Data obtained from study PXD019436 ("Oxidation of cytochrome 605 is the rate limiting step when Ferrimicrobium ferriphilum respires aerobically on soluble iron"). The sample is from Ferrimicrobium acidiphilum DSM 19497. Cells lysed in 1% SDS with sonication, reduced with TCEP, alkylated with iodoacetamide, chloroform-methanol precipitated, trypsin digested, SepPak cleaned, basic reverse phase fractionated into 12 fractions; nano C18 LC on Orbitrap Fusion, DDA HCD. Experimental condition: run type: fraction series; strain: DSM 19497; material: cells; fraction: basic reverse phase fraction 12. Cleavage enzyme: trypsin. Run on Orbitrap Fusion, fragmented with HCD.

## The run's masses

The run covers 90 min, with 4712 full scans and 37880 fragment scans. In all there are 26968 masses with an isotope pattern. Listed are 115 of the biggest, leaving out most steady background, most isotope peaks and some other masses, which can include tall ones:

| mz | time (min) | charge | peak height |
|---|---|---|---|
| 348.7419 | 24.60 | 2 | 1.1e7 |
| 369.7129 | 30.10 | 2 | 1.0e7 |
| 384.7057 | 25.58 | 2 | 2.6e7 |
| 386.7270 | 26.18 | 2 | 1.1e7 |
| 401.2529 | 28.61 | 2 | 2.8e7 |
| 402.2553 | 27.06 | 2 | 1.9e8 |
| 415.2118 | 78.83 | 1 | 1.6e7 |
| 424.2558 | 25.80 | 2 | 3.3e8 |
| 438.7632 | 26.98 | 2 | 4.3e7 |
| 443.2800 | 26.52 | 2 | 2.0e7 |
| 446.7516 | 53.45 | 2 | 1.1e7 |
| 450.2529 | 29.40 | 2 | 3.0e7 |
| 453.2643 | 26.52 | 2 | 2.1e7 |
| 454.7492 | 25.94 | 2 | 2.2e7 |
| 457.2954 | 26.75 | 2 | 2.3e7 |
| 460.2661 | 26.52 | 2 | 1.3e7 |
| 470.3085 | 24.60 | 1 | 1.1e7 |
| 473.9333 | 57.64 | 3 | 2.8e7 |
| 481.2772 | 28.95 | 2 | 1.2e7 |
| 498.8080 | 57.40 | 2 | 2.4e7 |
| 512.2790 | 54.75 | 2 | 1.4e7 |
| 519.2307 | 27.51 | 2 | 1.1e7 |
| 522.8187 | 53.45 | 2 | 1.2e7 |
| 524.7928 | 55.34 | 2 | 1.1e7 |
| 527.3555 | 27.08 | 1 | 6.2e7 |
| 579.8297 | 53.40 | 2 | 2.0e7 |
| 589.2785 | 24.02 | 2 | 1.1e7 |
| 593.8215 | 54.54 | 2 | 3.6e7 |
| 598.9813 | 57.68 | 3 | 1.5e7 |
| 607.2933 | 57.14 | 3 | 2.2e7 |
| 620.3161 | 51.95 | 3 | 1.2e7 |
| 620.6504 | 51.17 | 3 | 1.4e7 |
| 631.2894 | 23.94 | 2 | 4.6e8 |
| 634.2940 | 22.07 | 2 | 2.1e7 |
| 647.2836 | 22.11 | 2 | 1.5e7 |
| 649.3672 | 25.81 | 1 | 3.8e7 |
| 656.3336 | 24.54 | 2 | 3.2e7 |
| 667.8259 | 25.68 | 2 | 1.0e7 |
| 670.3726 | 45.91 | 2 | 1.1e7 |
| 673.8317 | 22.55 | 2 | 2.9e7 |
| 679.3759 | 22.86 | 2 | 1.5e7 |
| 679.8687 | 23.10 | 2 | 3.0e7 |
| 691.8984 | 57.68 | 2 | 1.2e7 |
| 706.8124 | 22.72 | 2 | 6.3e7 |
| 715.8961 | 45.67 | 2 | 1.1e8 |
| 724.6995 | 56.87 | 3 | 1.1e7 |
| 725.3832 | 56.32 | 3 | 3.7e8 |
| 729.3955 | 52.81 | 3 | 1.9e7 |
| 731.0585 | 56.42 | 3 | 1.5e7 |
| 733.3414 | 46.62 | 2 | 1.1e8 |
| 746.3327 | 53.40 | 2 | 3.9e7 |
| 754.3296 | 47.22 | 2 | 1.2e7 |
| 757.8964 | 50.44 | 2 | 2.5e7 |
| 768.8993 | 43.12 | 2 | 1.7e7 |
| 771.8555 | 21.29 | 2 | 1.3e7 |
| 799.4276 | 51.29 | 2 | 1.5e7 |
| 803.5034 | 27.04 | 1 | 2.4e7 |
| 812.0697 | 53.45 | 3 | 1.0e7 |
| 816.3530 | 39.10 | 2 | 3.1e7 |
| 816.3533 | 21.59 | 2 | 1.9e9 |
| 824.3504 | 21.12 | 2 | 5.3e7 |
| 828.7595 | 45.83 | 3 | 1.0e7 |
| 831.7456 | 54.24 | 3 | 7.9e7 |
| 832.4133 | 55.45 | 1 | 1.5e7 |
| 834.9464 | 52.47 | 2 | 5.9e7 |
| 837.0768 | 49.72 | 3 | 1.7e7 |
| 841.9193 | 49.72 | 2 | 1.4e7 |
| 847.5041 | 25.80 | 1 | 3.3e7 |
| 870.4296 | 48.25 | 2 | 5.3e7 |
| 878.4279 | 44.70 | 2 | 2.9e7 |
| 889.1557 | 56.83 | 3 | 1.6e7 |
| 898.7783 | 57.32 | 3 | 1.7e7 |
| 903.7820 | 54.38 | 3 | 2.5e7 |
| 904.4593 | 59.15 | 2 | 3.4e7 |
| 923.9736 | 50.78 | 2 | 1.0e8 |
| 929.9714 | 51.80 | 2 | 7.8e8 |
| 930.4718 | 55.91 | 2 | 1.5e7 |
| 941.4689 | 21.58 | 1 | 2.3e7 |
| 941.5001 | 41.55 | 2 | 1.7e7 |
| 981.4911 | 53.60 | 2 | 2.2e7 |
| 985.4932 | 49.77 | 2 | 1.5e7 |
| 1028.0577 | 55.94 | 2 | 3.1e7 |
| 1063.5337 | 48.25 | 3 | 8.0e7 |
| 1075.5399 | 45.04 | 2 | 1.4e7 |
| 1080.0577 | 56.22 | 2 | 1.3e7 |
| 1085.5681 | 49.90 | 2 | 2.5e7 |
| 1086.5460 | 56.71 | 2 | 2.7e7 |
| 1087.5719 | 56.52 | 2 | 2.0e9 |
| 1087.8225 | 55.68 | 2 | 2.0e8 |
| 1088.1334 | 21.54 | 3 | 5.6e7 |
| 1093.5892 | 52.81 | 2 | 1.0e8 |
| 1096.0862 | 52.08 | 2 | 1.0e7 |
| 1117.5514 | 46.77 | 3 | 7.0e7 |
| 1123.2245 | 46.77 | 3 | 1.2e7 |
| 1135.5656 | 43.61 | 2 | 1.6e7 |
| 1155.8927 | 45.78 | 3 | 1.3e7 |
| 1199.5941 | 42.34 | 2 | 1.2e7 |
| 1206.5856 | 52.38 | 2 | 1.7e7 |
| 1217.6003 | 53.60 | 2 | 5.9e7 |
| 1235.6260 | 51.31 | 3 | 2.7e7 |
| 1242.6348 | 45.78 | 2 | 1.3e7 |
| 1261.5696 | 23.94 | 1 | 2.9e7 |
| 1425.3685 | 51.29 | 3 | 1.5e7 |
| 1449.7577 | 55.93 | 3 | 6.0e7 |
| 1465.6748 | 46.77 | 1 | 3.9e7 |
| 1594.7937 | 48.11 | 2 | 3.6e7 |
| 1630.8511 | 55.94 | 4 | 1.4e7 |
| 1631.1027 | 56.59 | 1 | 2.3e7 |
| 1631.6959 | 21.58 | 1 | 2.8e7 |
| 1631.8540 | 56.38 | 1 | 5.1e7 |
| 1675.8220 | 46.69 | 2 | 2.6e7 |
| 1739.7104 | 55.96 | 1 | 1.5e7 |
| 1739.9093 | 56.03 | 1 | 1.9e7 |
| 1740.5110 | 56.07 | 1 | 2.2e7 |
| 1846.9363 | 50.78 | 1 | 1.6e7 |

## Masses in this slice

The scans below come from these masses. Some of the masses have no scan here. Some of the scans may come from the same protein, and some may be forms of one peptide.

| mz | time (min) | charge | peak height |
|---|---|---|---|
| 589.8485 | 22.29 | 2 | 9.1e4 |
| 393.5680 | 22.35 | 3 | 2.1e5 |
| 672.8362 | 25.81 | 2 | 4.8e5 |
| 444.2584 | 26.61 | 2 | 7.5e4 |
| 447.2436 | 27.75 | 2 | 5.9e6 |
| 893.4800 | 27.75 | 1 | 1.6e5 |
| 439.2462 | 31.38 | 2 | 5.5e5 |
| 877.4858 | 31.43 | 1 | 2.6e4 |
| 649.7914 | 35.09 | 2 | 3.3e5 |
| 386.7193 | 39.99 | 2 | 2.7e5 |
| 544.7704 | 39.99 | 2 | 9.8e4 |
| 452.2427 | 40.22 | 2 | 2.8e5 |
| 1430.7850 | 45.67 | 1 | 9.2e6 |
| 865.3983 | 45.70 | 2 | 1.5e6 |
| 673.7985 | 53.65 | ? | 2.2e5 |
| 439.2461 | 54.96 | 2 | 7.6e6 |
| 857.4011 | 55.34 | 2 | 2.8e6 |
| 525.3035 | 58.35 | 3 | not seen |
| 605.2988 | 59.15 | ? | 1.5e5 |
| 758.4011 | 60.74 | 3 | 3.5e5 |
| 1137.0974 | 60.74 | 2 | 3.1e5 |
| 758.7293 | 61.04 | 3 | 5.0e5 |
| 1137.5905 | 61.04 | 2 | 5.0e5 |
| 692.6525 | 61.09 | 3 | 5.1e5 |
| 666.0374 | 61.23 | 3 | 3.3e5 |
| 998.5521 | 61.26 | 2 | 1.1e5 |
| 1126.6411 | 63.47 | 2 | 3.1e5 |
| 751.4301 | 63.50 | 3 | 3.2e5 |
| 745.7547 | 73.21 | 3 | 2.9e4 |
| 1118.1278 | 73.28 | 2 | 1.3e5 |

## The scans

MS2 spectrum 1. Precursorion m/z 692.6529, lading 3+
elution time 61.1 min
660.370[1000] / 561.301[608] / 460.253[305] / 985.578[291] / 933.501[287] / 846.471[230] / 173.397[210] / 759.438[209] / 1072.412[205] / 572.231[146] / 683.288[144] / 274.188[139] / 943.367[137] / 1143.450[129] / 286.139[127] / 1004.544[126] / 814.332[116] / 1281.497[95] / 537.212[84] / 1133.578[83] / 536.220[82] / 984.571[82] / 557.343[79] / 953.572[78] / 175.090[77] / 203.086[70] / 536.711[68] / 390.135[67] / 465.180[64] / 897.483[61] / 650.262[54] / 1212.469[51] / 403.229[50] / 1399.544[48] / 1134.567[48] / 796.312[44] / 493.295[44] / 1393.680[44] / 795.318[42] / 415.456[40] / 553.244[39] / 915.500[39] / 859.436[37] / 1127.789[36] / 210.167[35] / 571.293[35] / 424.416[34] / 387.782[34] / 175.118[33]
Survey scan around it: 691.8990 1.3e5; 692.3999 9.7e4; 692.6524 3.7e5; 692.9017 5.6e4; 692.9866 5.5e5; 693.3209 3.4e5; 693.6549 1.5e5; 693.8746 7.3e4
Sequence: MAFDAFMEEASSVVTGEVR - near certain, 99%
Protein: Argininosuccinate synthase (argG, A0A0D8FSV4)
Peak labels:
- 660.370: y6
- 561.301: y5
- 460.253: y4
- 933.501: y9
- 846.471: y8
- 759.438: y7
- 1072.412: b9
- 683.288: b6
- 274.188: y2
- 943.367: b8
- 1143.450: b10
- 286.139: internal GEV
- 1004.544: y10
- 814.332: b7
- 1133.578: y11
- 536.220: b5
- 175.090: a2
- 203.086: b2
- 390.135: internal MEE
- 465.180: b4
- 1212.469: b11-18
- 403.229: y3
- 796.312: b7-18
- 1393.680: y13
- 915.500: y9-18
- 175.118: y1

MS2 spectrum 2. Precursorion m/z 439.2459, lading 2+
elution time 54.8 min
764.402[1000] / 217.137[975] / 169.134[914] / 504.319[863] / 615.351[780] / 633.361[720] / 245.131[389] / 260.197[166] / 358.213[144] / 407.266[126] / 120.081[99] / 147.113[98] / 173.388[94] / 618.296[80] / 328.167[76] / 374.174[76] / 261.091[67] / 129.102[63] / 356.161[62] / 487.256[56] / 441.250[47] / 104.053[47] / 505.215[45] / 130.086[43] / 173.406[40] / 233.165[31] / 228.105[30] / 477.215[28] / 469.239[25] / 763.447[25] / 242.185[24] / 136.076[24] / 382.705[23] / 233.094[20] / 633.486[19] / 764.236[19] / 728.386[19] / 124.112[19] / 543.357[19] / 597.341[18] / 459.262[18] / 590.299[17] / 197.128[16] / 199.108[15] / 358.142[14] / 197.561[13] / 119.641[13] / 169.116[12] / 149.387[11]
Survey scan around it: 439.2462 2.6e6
Sequence: LMEPFLK - near certain, 99%
Protein: L-lysine--8-amino-7-oxononanoate transaminase (bioK1, A0A0D8FYE0)
Peak labels:
- 764.402: y6
- 217.137: a2
- 504.319: y4
- 615.351: y5-18
- 633.361: y5
- 245.131: b2
- 260.197: y2
- 358.213: internal PFL
- 407.266: y3
- 120.081: immonium F
- 147.113: y1
- 618.296: b5
- 374.174: b3
- 261.091: internal ME
- 129.102: y1-18
- 356.161: b3-18
- 487.256: internal EPFL
- 104.053: immonium M
- 505.215: internal MEPF
- 130.086: y1-17
- 242.185: y2-18
- 382.705: y6^2
- 233.094: internal ME-28
- 590.299: a5
- 358.142: internal MEP

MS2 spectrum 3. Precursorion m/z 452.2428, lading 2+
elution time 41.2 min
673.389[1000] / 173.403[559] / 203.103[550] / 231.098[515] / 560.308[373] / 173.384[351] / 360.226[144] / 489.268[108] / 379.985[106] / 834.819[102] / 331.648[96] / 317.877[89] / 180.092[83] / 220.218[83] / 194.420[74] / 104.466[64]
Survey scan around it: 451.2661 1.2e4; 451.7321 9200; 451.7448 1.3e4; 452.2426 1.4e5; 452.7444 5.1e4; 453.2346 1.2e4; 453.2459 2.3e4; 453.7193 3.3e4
Sequence: TELAEAAAK - near certain, 99%
Protein: L-lysine--8-amino-7-oxononanoate transaminase (bioK1, A0A0D8FYE0)
Peak labels:
- 673.389: y7
- 203.103: a2
- 231.098: b2
- 560.308: y6
- 360.226: y4
- 489.268: y5

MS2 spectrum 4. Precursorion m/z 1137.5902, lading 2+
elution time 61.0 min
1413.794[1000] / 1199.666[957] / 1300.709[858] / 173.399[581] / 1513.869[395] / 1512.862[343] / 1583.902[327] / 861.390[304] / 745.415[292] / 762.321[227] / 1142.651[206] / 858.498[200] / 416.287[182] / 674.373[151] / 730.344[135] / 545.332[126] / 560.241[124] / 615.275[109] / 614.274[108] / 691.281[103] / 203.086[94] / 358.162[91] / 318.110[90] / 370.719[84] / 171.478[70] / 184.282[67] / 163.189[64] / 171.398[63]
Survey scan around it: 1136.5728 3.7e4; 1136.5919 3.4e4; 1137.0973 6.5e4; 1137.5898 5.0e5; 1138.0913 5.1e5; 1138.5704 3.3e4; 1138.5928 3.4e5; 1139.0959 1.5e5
Sequence: AMLQ[Deamidated]DMAVLTGGQVIAEEVGLK - very likely, 95%
Protein: Chaperonin GroEL (groEL2, A0A0D8FX83)
Peak labels:
- 1413.794: y14
- 1199.666: y12
- 1300.709: y13
- 1513.869: y15 13C
- 1512.862: y15
- 1583.902: y16
- 861.390: b8
- 745.415: y7
- 762.321: b7
- 1142.651: y11
- 858.498: y8
- 416.287: y4
- 674.373: y6
- 545.332: y5
- 560.241: b5
- 691.281: b6
- 203.086: b2
- 358.162: internal LQ[Deamidated]D
- 318.110: internal DMA

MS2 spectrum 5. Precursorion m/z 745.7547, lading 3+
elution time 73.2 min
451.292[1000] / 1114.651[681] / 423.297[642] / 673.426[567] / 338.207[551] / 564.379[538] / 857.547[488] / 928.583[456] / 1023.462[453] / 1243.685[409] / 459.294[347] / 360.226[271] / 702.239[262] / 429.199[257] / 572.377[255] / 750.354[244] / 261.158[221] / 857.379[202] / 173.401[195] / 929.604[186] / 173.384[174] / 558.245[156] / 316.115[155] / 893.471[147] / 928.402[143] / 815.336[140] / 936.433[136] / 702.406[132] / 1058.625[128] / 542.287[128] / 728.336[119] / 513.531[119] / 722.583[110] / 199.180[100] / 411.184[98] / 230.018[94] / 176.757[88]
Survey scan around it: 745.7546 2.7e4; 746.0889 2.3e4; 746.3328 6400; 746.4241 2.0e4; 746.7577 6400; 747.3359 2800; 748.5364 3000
Sequence: [Gln->pyro-Glu]-QLLIIAEDLEGEALATLVVNK - near certain, 99%
Protein: Chaperonin GroEL (groEL2, A0A0D8FX83)
Peak labels:
- 451.292: b4
- 1114.651: y11
- 423.297: a4
- 673.426: y6
- 338.207: b3
- 564.379: b5
- 857.547: y8
- 928.583: y9
- 1243.685: y12
- 459.294: y4
- 360.226: y3
- 429.199: internal IAED
- 572.377: y5
- 261.158: y2
- 316.115: internal AED

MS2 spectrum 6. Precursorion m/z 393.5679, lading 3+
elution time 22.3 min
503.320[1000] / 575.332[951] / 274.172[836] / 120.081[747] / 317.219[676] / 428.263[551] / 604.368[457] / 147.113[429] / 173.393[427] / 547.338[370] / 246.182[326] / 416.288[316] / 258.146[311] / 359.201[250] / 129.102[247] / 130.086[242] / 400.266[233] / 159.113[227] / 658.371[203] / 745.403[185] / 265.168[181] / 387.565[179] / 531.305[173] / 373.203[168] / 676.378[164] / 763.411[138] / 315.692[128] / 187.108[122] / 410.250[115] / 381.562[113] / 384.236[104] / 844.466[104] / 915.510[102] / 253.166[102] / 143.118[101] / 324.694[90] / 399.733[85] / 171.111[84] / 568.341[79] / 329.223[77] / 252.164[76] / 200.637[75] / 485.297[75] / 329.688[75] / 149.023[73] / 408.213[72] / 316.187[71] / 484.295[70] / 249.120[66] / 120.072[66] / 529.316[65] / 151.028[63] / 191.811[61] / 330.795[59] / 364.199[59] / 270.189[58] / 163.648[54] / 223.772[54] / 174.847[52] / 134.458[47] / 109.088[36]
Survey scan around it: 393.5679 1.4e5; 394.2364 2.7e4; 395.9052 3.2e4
Sequence: IRGTFTSVAVK - near certain, 99%
Protein: Chaperonin GroEL (groEL2, A0A0D8FX83)
Peak labels:
- 503.320: y5
- 575.332: b5
- 120.081: immonium F
- 317.219: y3
- 428.263: b4
- 604.368: y6
- 147.113: y1
- 547.338: a5
- 246.182: y2
- 416.288: y4
- 258.146: internal SVA
- 129.102: y1-18
- 130.086: y1-17
- 400.266: a4
- 159.113: y3^2
- 658.371: b6-18
- 745.403: b7-18
- 387.565: precursor-18^3
- 373.203: b7-18^2
- 676.378: b6
- 763.411: b7
- 187.108: internal SV
- 410.250: b4-18
- 844.466: b8-18
- 915.510: b9-18
- 253.166: b2-17
- 143.118: internal VA-28
- 171.111: internal VA
- 252.164: y5^2
- 329.688: b6-18^2

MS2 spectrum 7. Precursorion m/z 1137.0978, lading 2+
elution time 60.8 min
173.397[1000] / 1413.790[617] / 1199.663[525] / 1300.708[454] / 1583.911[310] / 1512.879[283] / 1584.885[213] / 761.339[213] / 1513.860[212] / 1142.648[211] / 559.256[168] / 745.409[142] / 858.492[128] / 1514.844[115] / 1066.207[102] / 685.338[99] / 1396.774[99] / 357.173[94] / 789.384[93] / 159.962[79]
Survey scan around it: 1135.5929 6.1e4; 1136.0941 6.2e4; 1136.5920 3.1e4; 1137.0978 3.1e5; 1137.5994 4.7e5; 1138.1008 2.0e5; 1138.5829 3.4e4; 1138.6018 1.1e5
Against scan 4, this peptide measures about 0.98 Da lighter. Recurring here: scan 4's y7, y8, y11, y12, y13, y14, y15 and y16. Moved by the same mass: scan 4's b5 to 559.256, b7 to 761.339.
Sequence: AMLQDMAVLTGGQVIAEEVGLK - very likely, 90%
Protein: Chaperonin GroEL (groEL2, A0A0D8FX83)
Peak labels:
- 1413.790: y14
- 1199.663: y12
- 1300.708: y13
- 1583.911: y16
- 1512.879: y15
- 761.339: b7
- 1142.648: y11
- 559.256: b5
- 745.409: y7
- 858.492: y8
- 1396.774: y14-17

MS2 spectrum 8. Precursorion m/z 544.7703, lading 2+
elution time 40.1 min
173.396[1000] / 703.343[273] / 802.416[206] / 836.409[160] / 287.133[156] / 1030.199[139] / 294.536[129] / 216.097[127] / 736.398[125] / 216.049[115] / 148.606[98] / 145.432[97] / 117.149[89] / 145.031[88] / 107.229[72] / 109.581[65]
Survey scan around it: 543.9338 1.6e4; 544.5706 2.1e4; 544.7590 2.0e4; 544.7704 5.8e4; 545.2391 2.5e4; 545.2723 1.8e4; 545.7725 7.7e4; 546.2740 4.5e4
Sequence: TNAVDGAADVR - very likely, 90%
Protein: NADH-quinone oxidoreductase (nqo3, A0A0D8FYQ4)
Peak labels:
- 703.343: y7
- 802.416: y8
- 287.133: b3
- 216.097: b2

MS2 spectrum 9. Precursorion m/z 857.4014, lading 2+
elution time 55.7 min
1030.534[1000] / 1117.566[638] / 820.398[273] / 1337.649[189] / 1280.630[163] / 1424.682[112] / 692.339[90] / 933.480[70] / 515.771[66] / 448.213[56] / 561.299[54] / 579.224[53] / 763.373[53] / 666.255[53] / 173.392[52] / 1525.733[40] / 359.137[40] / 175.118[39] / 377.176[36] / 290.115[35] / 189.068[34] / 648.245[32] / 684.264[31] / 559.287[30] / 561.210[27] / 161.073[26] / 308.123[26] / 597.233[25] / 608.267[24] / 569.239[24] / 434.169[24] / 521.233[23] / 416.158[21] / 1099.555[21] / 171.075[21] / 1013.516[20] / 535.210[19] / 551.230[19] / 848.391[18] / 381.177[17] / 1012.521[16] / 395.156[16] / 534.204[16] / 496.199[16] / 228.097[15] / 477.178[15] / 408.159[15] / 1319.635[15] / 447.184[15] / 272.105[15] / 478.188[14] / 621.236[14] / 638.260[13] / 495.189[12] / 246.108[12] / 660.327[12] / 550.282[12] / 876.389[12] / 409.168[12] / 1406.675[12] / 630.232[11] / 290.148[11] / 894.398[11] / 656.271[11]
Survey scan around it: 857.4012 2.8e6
Sequence: GMTSGYSPIGAMLASDR - near certain, 99%
Protein: L-lysine--8-amino-7-oxononanoate transaminase (bioK1, A0A0D8FYE0)
Peak labels:
- 1030.534: y10
- 1117.566: y11
- 820.398: y8
- 1280.630: y12
- 692.339: y6
- 933.480: y9
- 515.771: y10^2
- 448.213: y4
- 561.299: y5
- 579.224: b6-18
- 763.373: y7
- 666.255: b7-18
- 1525.733: y15
- 359.137: b4-18
- 175.118: y1
- 377.176: y3
- 290.115: b3
- 189.068: b2
- 684.264: b7
- 559.287: y11^2
- 161.073: a2
- 308.123: internal SGY
- 597.233: b6
- 569.239: a6
- 434.169: b5
- 416.158: b5-18
- 1099.555: y11-18
- 1013.516: y10-17
- 848.391: precursor-18^2
- 1012.521: y10-18
- 395.156: internal SGYS
- 228.097: internal TSG-18
- 272.105: b3-18
- 246.108: internal TSG
- 660.327: y13-18^2
- 550.282: y11-18^2
- 876.389: b9-18
- 1406.675: y14-18
- 290.148: y2
- 894.398: b9
- 656.271: a7

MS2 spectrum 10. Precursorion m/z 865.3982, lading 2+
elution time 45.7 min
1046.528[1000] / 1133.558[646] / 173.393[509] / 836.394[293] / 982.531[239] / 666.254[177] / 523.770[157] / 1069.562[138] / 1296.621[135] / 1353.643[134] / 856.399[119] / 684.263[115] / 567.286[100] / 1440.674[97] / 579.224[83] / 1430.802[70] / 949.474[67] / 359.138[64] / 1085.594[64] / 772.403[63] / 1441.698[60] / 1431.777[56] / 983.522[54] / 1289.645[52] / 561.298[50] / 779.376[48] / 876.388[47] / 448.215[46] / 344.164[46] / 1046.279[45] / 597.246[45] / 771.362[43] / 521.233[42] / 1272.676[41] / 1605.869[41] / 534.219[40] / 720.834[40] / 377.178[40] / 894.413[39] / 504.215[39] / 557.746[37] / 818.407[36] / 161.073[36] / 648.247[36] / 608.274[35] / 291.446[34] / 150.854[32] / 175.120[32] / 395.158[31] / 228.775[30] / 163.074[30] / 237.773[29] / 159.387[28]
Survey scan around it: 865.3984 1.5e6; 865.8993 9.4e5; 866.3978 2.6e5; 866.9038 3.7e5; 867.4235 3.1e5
Compared with scan 9, this peptide measures about 15.99 Da heavier. The peaks in common include scan 9's b6, b7, b9, y1, y3, y4 and y5. Shifted by that mass, divided by the ion's charge: that scan's y7 to 779.376, y8 to 836.394, y9 to 949.474, y10 to 1046.528, y10^2 to 523.770.
Sequence: GMTSGYSPIGAM[Oxidation]LASDR - near certain, 99%
Protein: L-lysine--8-amino-7-oxononanoate transaminase (bioK1, A0A0D8FYE0)
Peak labels:
- 1046.528: y10
- 1133.558: y11
- 836.394: y8
- 982.531: y10-64
- 666.254: b7-18
- 523.770: y10^2
- 1069.562: y11-64
- 1296.621: y12
- 1353.643: b14
- 856.399: precursor-18^2
- 684.263: b7
- 567.286: y11^2
- 1440.674: b15
- 579.224: b6-18
- 949.474: y9
- 359.138: b4-18
- 1289.645: y13-64
- 561.298: y5
- 779.376: y7
- 876.388: b9-18
- 448.215: y4
- 597.246: b6
- 771.362: y15^2
- 720.834: y14^2
- 377.178: y3
- 894.413: b9
- 161.073: a2
- 175.120: y1
- 395.158: internal SGYS

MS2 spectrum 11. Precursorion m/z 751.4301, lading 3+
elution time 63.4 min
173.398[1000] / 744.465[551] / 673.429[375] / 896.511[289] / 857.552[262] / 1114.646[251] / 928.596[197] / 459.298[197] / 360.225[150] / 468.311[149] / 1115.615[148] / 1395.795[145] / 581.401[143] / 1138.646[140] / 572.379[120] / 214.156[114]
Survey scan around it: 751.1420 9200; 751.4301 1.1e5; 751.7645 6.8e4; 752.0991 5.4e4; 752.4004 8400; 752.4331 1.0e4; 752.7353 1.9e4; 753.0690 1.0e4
Compared with scan 5, the neutral mass is about 17.03 Da heavier. Shared peaks include that scan's y3, y4, y5, y6, y8, y9 and y11. Shifted by that mass: scan 5's b4 to 468.311, b5 to 581.401.
Sequence: QLLIIAEDLEGEALATLVVNK - near certain, 99%
Protein: Chaperonin GroEL (groEL2, A0A0D8FX83)
Peak labels:
- 744.465: y7
- 673.429: y6
- 896.511: b8
- 857.552: y8
- 1114.646: y11
- 928.596: y9
- 459.298: y4
- 360.225: y3
- 468.311: b4
- 581.401: b5
- 1138.646: b10
- 572.379: y5
- 214.156: a2

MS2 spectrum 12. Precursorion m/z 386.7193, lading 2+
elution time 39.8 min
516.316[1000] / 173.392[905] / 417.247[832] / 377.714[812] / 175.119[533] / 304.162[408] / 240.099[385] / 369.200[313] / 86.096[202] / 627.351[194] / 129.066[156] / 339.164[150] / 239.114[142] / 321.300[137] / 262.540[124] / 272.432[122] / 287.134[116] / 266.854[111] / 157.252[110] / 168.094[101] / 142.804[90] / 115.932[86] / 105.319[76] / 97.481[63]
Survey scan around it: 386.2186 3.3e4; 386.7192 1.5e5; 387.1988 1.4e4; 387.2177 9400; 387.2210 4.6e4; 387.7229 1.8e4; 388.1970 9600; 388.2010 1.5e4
Sequence: AGQLLDR - long shot, 35% or something unlisted - likely, 65%
Protein: Oligopeptide transport ATP-binding protein OppF (oppF2, A0A0D8FQ12), if the peptide is right
Peak labels:
- 516.316: y4
- 377.714: precursor-18^2
- 175.119: y1
- 240.099: b3-17
- 86.096: immonium L/I
- 627.351: y5-17
- 129.066: b2
- 239.114: b3-18

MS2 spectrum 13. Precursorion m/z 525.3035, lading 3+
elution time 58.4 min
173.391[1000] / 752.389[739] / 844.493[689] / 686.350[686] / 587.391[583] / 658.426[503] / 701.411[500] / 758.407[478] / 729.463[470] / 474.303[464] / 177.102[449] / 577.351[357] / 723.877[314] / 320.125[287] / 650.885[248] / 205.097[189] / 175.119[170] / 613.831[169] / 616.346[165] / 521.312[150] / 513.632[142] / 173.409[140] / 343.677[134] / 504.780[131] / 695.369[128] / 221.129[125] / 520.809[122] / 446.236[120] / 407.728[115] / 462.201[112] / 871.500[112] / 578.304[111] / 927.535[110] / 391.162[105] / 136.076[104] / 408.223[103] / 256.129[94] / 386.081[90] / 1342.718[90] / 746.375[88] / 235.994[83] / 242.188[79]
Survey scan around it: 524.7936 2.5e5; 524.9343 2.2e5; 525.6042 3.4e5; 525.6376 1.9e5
Sequence: ATTFIILKPDAVER - near certain, 99%
Protein: Nucleoside diphosphate kinase (ndk, A0A0D8FYY3)
Peak labels:
- 686.350: y6
- 701.411: y12^2
- 577.351: y10^2
- 650.885: y11^2
- 175.119: y1
- 521.312: y9^2 13C
- 343.677: y6^2
- 520.809: y9^2
- 407.728: y7^2
- 927.535: y8
- 256.129: b3-18
Likely co-fragmented peptide: GFDAALSLVR/2 at m/z 524.79, with b2 205.097, b3 320.125, b4 391.162, b5 462.201, y4 474.303, y5 587.391, y6 658.426, y7 729.463, y8 844.493

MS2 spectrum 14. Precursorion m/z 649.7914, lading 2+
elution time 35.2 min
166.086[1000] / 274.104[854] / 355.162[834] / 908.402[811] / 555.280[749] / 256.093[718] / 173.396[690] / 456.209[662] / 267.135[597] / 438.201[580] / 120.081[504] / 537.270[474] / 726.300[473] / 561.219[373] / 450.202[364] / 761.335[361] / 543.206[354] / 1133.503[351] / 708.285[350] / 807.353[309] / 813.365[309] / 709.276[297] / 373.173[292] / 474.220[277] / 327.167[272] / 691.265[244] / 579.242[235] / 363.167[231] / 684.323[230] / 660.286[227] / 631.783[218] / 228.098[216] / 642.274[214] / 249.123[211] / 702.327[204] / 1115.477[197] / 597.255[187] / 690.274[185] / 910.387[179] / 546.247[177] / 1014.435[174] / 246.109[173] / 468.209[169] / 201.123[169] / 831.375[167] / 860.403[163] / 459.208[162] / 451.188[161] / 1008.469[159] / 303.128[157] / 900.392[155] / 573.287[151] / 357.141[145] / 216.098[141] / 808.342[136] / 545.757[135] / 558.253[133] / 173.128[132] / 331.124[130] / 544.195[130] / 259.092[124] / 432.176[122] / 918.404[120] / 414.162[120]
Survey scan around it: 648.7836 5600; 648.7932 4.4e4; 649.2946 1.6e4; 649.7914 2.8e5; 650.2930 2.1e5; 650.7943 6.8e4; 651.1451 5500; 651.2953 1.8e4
Sequence: DGTVTVEESNTF - near certain, 99%
Protein: Chaperonin GroEL (groEL2, A0A0D8FX83)
Peak labels:
- 166.086: y1
- 274.104: b3
- 355.162: b4-18
- 908.402: y8-18
- 555.280: b6-18
- 256.093: b3-18
- 456.209: b5-18
- 267.135: y2
- 120.081: immonium F
- 726.300: y6
- 450.202: y4-18
- 1133.503: b11
- 708.285: y6-18
- 807.353: y7-18
- 813.365: b8-18
- 709.276: y6-17
- 373.173: b4
- 474.220: b5
- 579.242: y5-18
- 363.167: y3-18
- 684.323: b7-18
- 249.123: y2-18
- 702.327: b7
- 1115.477: b11-18
- 597.255: y5
- 1014.435: b10-18
- 246.109: a3
- 468.209: y4
- 201.123: internal TV
- 831.375: b8
- 459.208: internal TVEE
- 451.188: y4-17
- 303.128: internal SNT
- 900.392: b9-18
- 573.287: b6
- 216.098: internal NT
- 808.342: y7-17
- 173.128: internal TV-28
- 331.124: internal ESN
- 259.092: internal EE
- 432.176: internal ESNT
- 918.404: b9

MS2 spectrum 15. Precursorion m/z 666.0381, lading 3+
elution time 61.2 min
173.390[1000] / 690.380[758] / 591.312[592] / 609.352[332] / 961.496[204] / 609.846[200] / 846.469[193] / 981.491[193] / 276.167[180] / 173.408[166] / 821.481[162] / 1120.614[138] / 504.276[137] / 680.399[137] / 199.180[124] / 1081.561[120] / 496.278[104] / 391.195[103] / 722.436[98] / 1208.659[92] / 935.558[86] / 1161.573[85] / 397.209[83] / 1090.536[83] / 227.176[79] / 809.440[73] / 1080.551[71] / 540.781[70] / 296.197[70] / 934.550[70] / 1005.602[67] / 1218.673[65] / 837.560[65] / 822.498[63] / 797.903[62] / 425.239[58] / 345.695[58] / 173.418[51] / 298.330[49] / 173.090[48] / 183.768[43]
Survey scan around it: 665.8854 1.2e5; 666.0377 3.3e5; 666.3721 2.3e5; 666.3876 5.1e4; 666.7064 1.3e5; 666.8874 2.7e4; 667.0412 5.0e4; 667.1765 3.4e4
Sequence: ILPVVEALAEDGVVSIDTR - near certain, 99%
Protein: Dihydropteroate synthase (folP1, A0A0D8FXI3)
Peak labels:
- 690.380: y6
- 591.312: y5
- 961.496: y9
- 846.469: y8
- 276.167: y2
- 504.276: y4
- 199.180: a2
- 496.278: internal PVVEA
- 391.195: y3
- 722.436: b7
- 1161.573: y11
- 1090.536: y10
- 227.176: b2
- 296.197: internal PVV
- 425.239: internal PVVE
- 345.695: y6^2

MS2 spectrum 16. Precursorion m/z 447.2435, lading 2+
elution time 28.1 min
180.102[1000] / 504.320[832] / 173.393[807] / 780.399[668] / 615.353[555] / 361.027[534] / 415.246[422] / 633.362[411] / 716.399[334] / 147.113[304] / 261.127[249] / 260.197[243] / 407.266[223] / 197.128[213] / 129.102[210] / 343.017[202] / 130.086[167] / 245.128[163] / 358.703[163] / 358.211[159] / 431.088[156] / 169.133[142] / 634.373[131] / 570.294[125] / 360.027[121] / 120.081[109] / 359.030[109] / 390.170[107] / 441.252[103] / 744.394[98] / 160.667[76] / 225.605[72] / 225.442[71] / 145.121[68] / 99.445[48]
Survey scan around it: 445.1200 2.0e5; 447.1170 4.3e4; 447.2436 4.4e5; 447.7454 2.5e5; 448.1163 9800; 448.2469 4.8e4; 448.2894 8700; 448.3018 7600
Against scan 2, this peptide measures about 16.00 Da heavier. Recurring here: that scan's y1, y2, y3, y4 and y5. Shifted by that mass: scan 2's b2 to 261.127, b3 to 390.170, y6 to 780.399.
Sequence: LM[Oxidation]EPFLK - near certain, 99%
Protein: L-lysine--8-amino-7-oxononanoate transaminase (bioK1, A0A0D8FYE0)
Peak labels:
- 504.320: y4
- 780.399: y6
- 615.353: y5-18
- 415.246: precursor-64^2
- 633.362: y5
- 716.399: y6-64
- 147.113: y1
- 261.127: b2
- 260.197: y2
- 407.266: y3
- 197.128: b2-64
- 129.102: y1-18
- 130.086: y1-17
- 245.128: internal PF
- 358.211: internal PFL
- 570.294: b5-64
- 120.081: immonium F
- 390.170: b3

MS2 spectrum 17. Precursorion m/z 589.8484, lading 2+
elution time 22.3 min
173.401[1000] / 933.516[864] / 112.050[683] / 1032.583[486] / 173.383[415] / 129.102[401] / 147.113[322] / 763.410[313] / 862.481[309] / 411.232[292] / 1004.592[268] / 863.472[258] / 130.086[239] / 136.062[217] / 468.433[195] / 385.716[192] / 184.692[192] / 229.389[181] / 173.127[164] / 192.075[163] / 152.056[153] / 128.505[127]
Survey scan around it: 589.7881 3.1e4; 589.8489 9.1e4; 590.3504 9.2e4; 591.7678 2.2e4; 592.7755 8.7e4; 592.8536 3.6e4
Sequence: IRGTFTSVAVK - very likely, 90%
Protein: Chaperonin GroEL (groEL2, A0A0D8FX83)
Peak labels:
- 933.516: b9
- 1032.583: b10
- 129.102: y1-18
- 147.113: y1
- 763.410: b7
- 862.481: b8
- 411.232: b4-17
- 1004.592: a10
- 130.086: y1-17

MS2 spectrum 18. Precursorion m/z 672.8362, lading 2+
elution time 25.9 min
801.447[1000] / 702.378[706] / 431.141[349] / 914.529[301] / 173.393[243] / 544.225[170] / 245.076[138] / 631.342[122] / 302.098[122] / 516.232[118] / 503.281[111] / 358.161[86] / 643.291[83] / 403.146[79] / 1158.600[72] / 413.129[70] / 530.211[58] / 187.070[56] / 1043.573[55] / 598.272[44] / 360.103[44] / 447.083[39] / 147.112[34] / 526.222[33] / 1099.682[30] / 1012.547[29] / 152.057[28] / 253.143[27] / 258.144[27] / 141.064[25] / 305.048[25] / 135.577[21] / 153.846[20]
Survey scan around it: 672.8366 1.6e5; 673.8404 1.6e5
Sequence: ADDEIVAQDLQK - near certain, 99%
Protein: Nickel-binding periplasmic protein (nikA, A0A0D8FT76)
Peak labels:
- 801.447: y7
- 702.378: y6
- 431.141: b4
- 914.529: y8
- 544.225: b5
- 245.076: internal DE
- 631.342: y5
- 302.098: b3
- 516.232: a5
- 503.281: y4
- 358.161: internal DEI
- 643.291: b6
- 403.146: a4
- 1158.600: y10
- 413.129: b4-18
- 187.070: b2
- 1043.573: y9
- 360.103: internal DDE
- 147.112: y1
- 258.144: y2-17

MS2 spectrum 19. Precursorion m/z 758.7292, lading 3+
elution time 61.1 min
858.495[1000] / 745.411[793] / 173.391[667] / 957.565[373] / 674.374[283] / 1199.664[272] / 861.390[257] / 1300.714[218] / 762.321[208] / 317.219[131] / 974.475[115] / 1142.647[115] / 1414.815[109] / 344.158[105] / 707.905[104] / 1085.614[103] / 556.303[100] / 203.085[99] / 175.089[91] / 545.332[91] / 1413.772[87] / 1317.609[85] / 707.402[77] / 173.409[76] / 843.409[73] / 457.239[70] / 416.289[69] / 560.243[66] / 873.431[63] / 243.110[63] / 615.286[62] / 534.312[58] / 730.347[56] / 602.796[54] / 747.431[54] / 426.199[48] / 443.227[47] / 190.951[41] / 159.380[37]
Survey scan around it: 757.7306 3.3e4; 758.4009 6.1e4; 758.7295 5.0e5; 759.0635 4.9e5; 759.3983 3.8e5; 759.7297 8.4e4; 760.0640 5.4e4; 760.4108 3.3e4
The same neutral mass as scan 4, in a different charge state and at about the same time. The peaks in common include that scan's y4, y5, y6, y7, y8, y11, y12 and y13.
Sequence: AMLQ[Deamidated]DMAVLTGGQVIAEEVGLK - very likely, 95%
Protein: Chaperonin GroEL (groEL2, A0A0D8FX83)
Peak labels:
- 858.495: y8
- 745.411: y7
- 957.565: y9
- 674.374: y6
- 1199.664: y12
- 861.390: b8
- 1300.714: y13
- 762.321: b7
- 317.219: y3
- 974.475: b9
- 1142.647: y11
- 344.158: internal TGGQ
- 707.905: y14^2 13C
- 1085.614: y10
- 203.085: b2
- 175.089: a2
- 545.332: y5
- 1317.609: b13
- 707.402: y14^2
- 416.289: y4
- 560.243: b5
- 243.110: internal GGQ
- 534.312: y10-18^2

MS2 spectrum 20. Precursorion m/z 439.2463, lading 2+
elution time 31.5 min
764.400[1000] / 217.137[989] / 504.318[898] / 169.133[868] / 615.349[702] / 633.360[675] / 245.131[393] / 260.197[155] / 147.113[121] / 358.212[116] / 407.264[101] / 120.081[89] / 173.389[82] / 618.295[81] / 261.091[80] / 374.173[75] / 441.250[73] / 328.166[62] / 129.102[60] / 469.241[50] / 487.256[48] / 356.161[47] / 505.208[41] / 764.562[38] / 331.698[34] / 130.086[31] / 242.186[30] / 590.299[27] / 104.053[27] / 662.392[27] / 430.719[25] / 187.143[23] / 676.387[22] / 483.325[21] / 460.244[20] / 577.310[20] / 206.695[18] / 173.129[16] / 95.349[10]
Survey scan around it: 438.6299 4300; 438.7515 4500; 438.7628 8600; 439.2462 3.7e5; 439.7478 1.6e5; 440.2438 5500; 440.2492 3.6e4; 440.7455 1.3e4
Same precursor as scan 2, but 23 min earlier. Recurring here: scan 2's b3, b5, y1, y2, y3, y4, y5 and y6.
Sequence: LMEPFLK - near certain, 99%
Protein: L-lysine--8-amino-7-oxononanoate transaminase (bioK1, A0A0D8FYE0)
Peak labels:
- 764.400: y6
- 217.137: a2
- 504.318: y4
- 615.349: y5-18
- 633.360: y5
- 245.131: b2
- 260.197: y2
- 147.113: y1
- 358.212: internal PFL
- 407.264: y3
- 120.081: immonium F
- 618.295: b5
- 261.091: internal ME
- 374.173: b3
- 129.102: y1-18
- 487.256: internal EPFL
- 356.161: b3-18
- 505.208: internal MEPF
- 130.086: y1-17
- 242.186: y2-18
- 590.299: a5
- 104.053: immonium M

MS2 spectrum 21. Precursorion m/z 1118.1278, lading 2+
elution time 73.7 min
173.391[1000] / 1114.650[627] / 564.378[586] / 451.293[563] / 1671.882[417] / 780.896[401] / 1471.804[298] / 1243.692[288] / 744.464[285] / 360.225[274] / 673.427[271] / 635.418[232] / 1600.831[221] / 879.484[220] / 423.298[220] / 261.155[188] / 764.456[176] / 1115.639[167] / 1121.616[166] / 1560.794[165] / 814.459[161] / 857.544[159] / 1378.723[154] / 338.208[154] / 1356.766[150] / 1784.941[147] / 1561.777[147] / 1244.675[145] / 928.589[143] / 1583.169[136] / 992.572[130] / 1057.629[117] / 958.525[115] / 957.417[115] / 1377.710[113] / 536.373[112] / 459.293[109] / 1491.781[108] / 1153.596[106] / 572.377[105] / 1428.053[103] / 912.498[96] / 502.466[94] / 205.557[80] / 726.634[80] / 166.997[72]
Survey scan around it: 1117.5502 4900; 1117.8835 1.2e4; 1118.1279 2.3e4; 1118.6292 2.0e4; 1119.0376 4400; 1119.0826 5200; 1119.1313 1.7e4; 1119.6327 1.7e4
Same neutral mass as scan 5, in a different charge state and at about the same time. The peaks in common include that scan's y3, y4, y5, y6, y8, y9, y11 and y12.
Sequence: [Gln->pyro-Glu]-QLLIIAEDLEGEALATLVVNK - near certain, 99%
Protein: Chaperonin GroEL (groEL2, A0A0D8FX83)
Peak labels:
- 1114.650: y11
- 564.378: b5
- 451.293: b4
- 1671.882: y16
- 1471.804: y14
- 1243.692: y12
- 744.464: y7
- 360.225: y3
- 673.427: y6
- 635.418: b6
- 1600.831: y15
- 879.484: b8
- 423.298: a4
- 261.155: y2
- 764.456: b7
- 1121.616: b10
- 857.544: y8
- 1378.723: b13
- 338.208: b3
- 1356.766: y13
- 928.589: y9
- 992.572: b9
- 1057.629: y10
- 459.293: y4
- 1491.781: b14
- 572.377: y5

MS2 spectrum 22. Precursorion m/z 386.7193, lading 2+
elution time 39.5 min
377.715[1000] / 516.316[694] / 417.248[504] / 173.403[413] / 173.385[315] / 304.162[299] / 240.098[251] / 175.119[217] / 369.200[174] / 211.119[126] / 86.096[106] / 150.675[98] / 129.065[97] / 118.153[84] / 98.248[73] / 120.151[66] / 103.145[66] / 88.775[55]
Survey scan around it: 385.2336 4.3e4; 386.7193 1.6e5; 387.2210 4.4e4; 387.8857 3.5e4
Sequence: AGQLLDR - long shot, 35% or something unlisted - likely, 65%
Protein: Oligopeptide transport ATP-binding protein OppF (oppF2, A0A0D8FQ12), if the peptide is right
Peak labels:
- 377.715: precursor-18^2
- 516.316: y4
- 240.098: b3-17
- 175.119: y1
- 86.096: immonium L/I
- 129.065: b2

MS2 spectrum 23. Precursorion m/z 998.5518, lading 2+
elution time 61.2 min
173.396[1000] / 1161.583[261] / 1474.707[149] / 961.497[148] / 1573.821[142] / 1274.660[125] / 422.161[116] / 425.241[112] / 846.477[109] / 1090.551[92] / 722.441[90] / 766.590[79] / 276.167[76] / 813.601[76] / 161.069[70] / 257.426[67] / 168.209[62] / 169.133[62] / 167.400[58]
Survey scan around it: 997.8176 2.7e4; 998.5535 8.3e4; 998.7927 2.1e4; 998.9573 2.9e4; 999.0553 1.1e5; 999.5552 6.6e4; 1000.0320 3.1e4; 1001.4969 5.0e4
The same neutral mass as scan 15, in a different charge state and at about the same time. Shared peaks include scan 15's b7, y2, y8, y9, y10 and y11.
Sequence: ILPVVEALAEDGVVSIDTR - very likely, 90%
Protein: Dihydropteroate synthase (folP1, A0A0D8FXI3)
Peak labels:
- 1161.583: y11
- 961.497: y9
- 1573.821: y15
- 1274.660: y12
- 425.241: internal PVVE
- 846.477: y8
- 1090.551: y10
- 722.441: b7
- 276.167: y2

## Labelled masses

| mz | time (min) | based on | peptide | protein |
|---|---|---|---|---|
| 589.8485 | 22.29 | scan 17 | IRGTFTSVAVK | groEL2 |
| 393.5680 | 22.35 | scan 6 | IRGTFTSVAVK | groEL2 |
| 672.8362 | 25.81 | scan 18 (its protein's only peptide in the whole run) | ADDEIVAQDLQK | nikA (rests on one peptide) |
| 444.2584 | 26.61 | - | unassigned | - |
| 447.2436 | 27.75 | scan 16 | LM[Oxidation]EPFLK | bioK1 |
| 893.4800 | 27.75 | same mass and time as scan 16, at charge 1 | LM[Oxidation]EPFLK | bioK1 |
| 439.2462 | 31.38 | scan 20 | LMEPFLK | bioK1 |
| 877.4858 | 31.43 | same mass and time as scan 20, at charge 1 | LMEPFLK | bioK1 |
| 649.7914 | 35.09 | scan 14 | DGTVTVEESNTF | groEL2 |
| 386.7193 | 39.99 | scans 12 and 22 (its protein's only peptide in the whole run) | AGQLLDR (only a guess) | oppF2, if the peptide is right (rests on one peptide) |
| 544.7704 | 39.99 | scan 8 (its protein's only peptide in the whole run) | TNAVDGAADVR | nqo3 (rests on one peptide) |
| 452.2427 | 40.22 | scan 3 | TELAEAAAK | bioK1 |
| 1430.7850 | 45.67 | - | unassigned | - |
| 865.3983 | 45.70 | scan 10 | GMTSGYSPIGAM[Oxidation]LASDR | bioK1 |
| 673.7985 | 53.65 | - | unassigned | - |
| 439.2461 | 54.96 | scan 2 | LMEPFLK | bioK1 |
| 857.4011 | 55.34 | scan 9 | GMTSGYSPIGAMLASDR | bioK1 |
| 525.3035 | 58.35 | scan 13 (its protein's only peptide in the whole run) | ATTFIILKPDAVER | ndk (rests on one peptide) |
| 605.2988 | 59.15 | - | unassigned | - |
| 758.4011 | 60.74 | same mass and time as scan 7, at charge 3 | AMLQDMAVLTGGQVIAEEVGLK | groEL2 |
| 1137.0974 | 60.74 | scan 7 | AMLQDMAVLTGGQVIAEEVGLK | groEL2 |
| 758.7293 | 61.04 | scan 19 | AMLQ[Deamidated]DMAVLTGGQVIAEEVGLK | groEL2 |
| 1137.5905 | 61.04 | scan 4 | AMLQ[Deamidated]DMAVLTGGQVIAEEVGLK | groEL2 |
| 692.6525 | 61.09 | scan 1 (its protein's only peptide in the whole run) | MAFDAFMEEASSVVTGEVR | argG (rests on one peptide) |
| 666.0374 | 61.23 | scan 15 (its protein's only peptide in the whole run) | ILPVVEALAEDGVVSIDTR | folP1 (rests on one peptide) |
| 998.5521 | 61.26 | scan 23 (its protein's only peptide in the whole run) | ILPVVEALAEDGVVSIDTR | folP1 (rests on one peptide) |
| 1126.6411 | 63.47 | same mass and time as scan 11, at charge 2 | QLLIIAEDLEGEALATLVVNK | groEL2 |
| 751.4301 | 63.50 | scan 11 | QLLIIAEDLEGEALATLVVNK | groEL2 |
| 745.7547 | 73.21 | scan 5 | [Gln->pyro-Glu]-QLLIIAEDLEGEALATLVVNK | groEL2 |
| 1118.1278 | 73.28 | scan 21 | [Gln->pyro-Glu]-QLLIIAEDLEGEALATLVVNK | groEL2 |

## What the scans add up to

- Scans 2, 3, 9, 10, 16 and 20: 3 peptides of L-lysine--8-amino-7-oxononanoate transaminase (bioK1, A0A0D8FYE0). These scans cover residues 65-73 and 284-307 of its 453 residues.
- Scans 4, 5, 6, 7, 11, 14, 17, 19 and 21: 4 peptides of Chaperonin GroEL (groEL2, A0A0D8FX83). These scans cover residues 170-181, 244-275 and 285-306 of its 550 residues.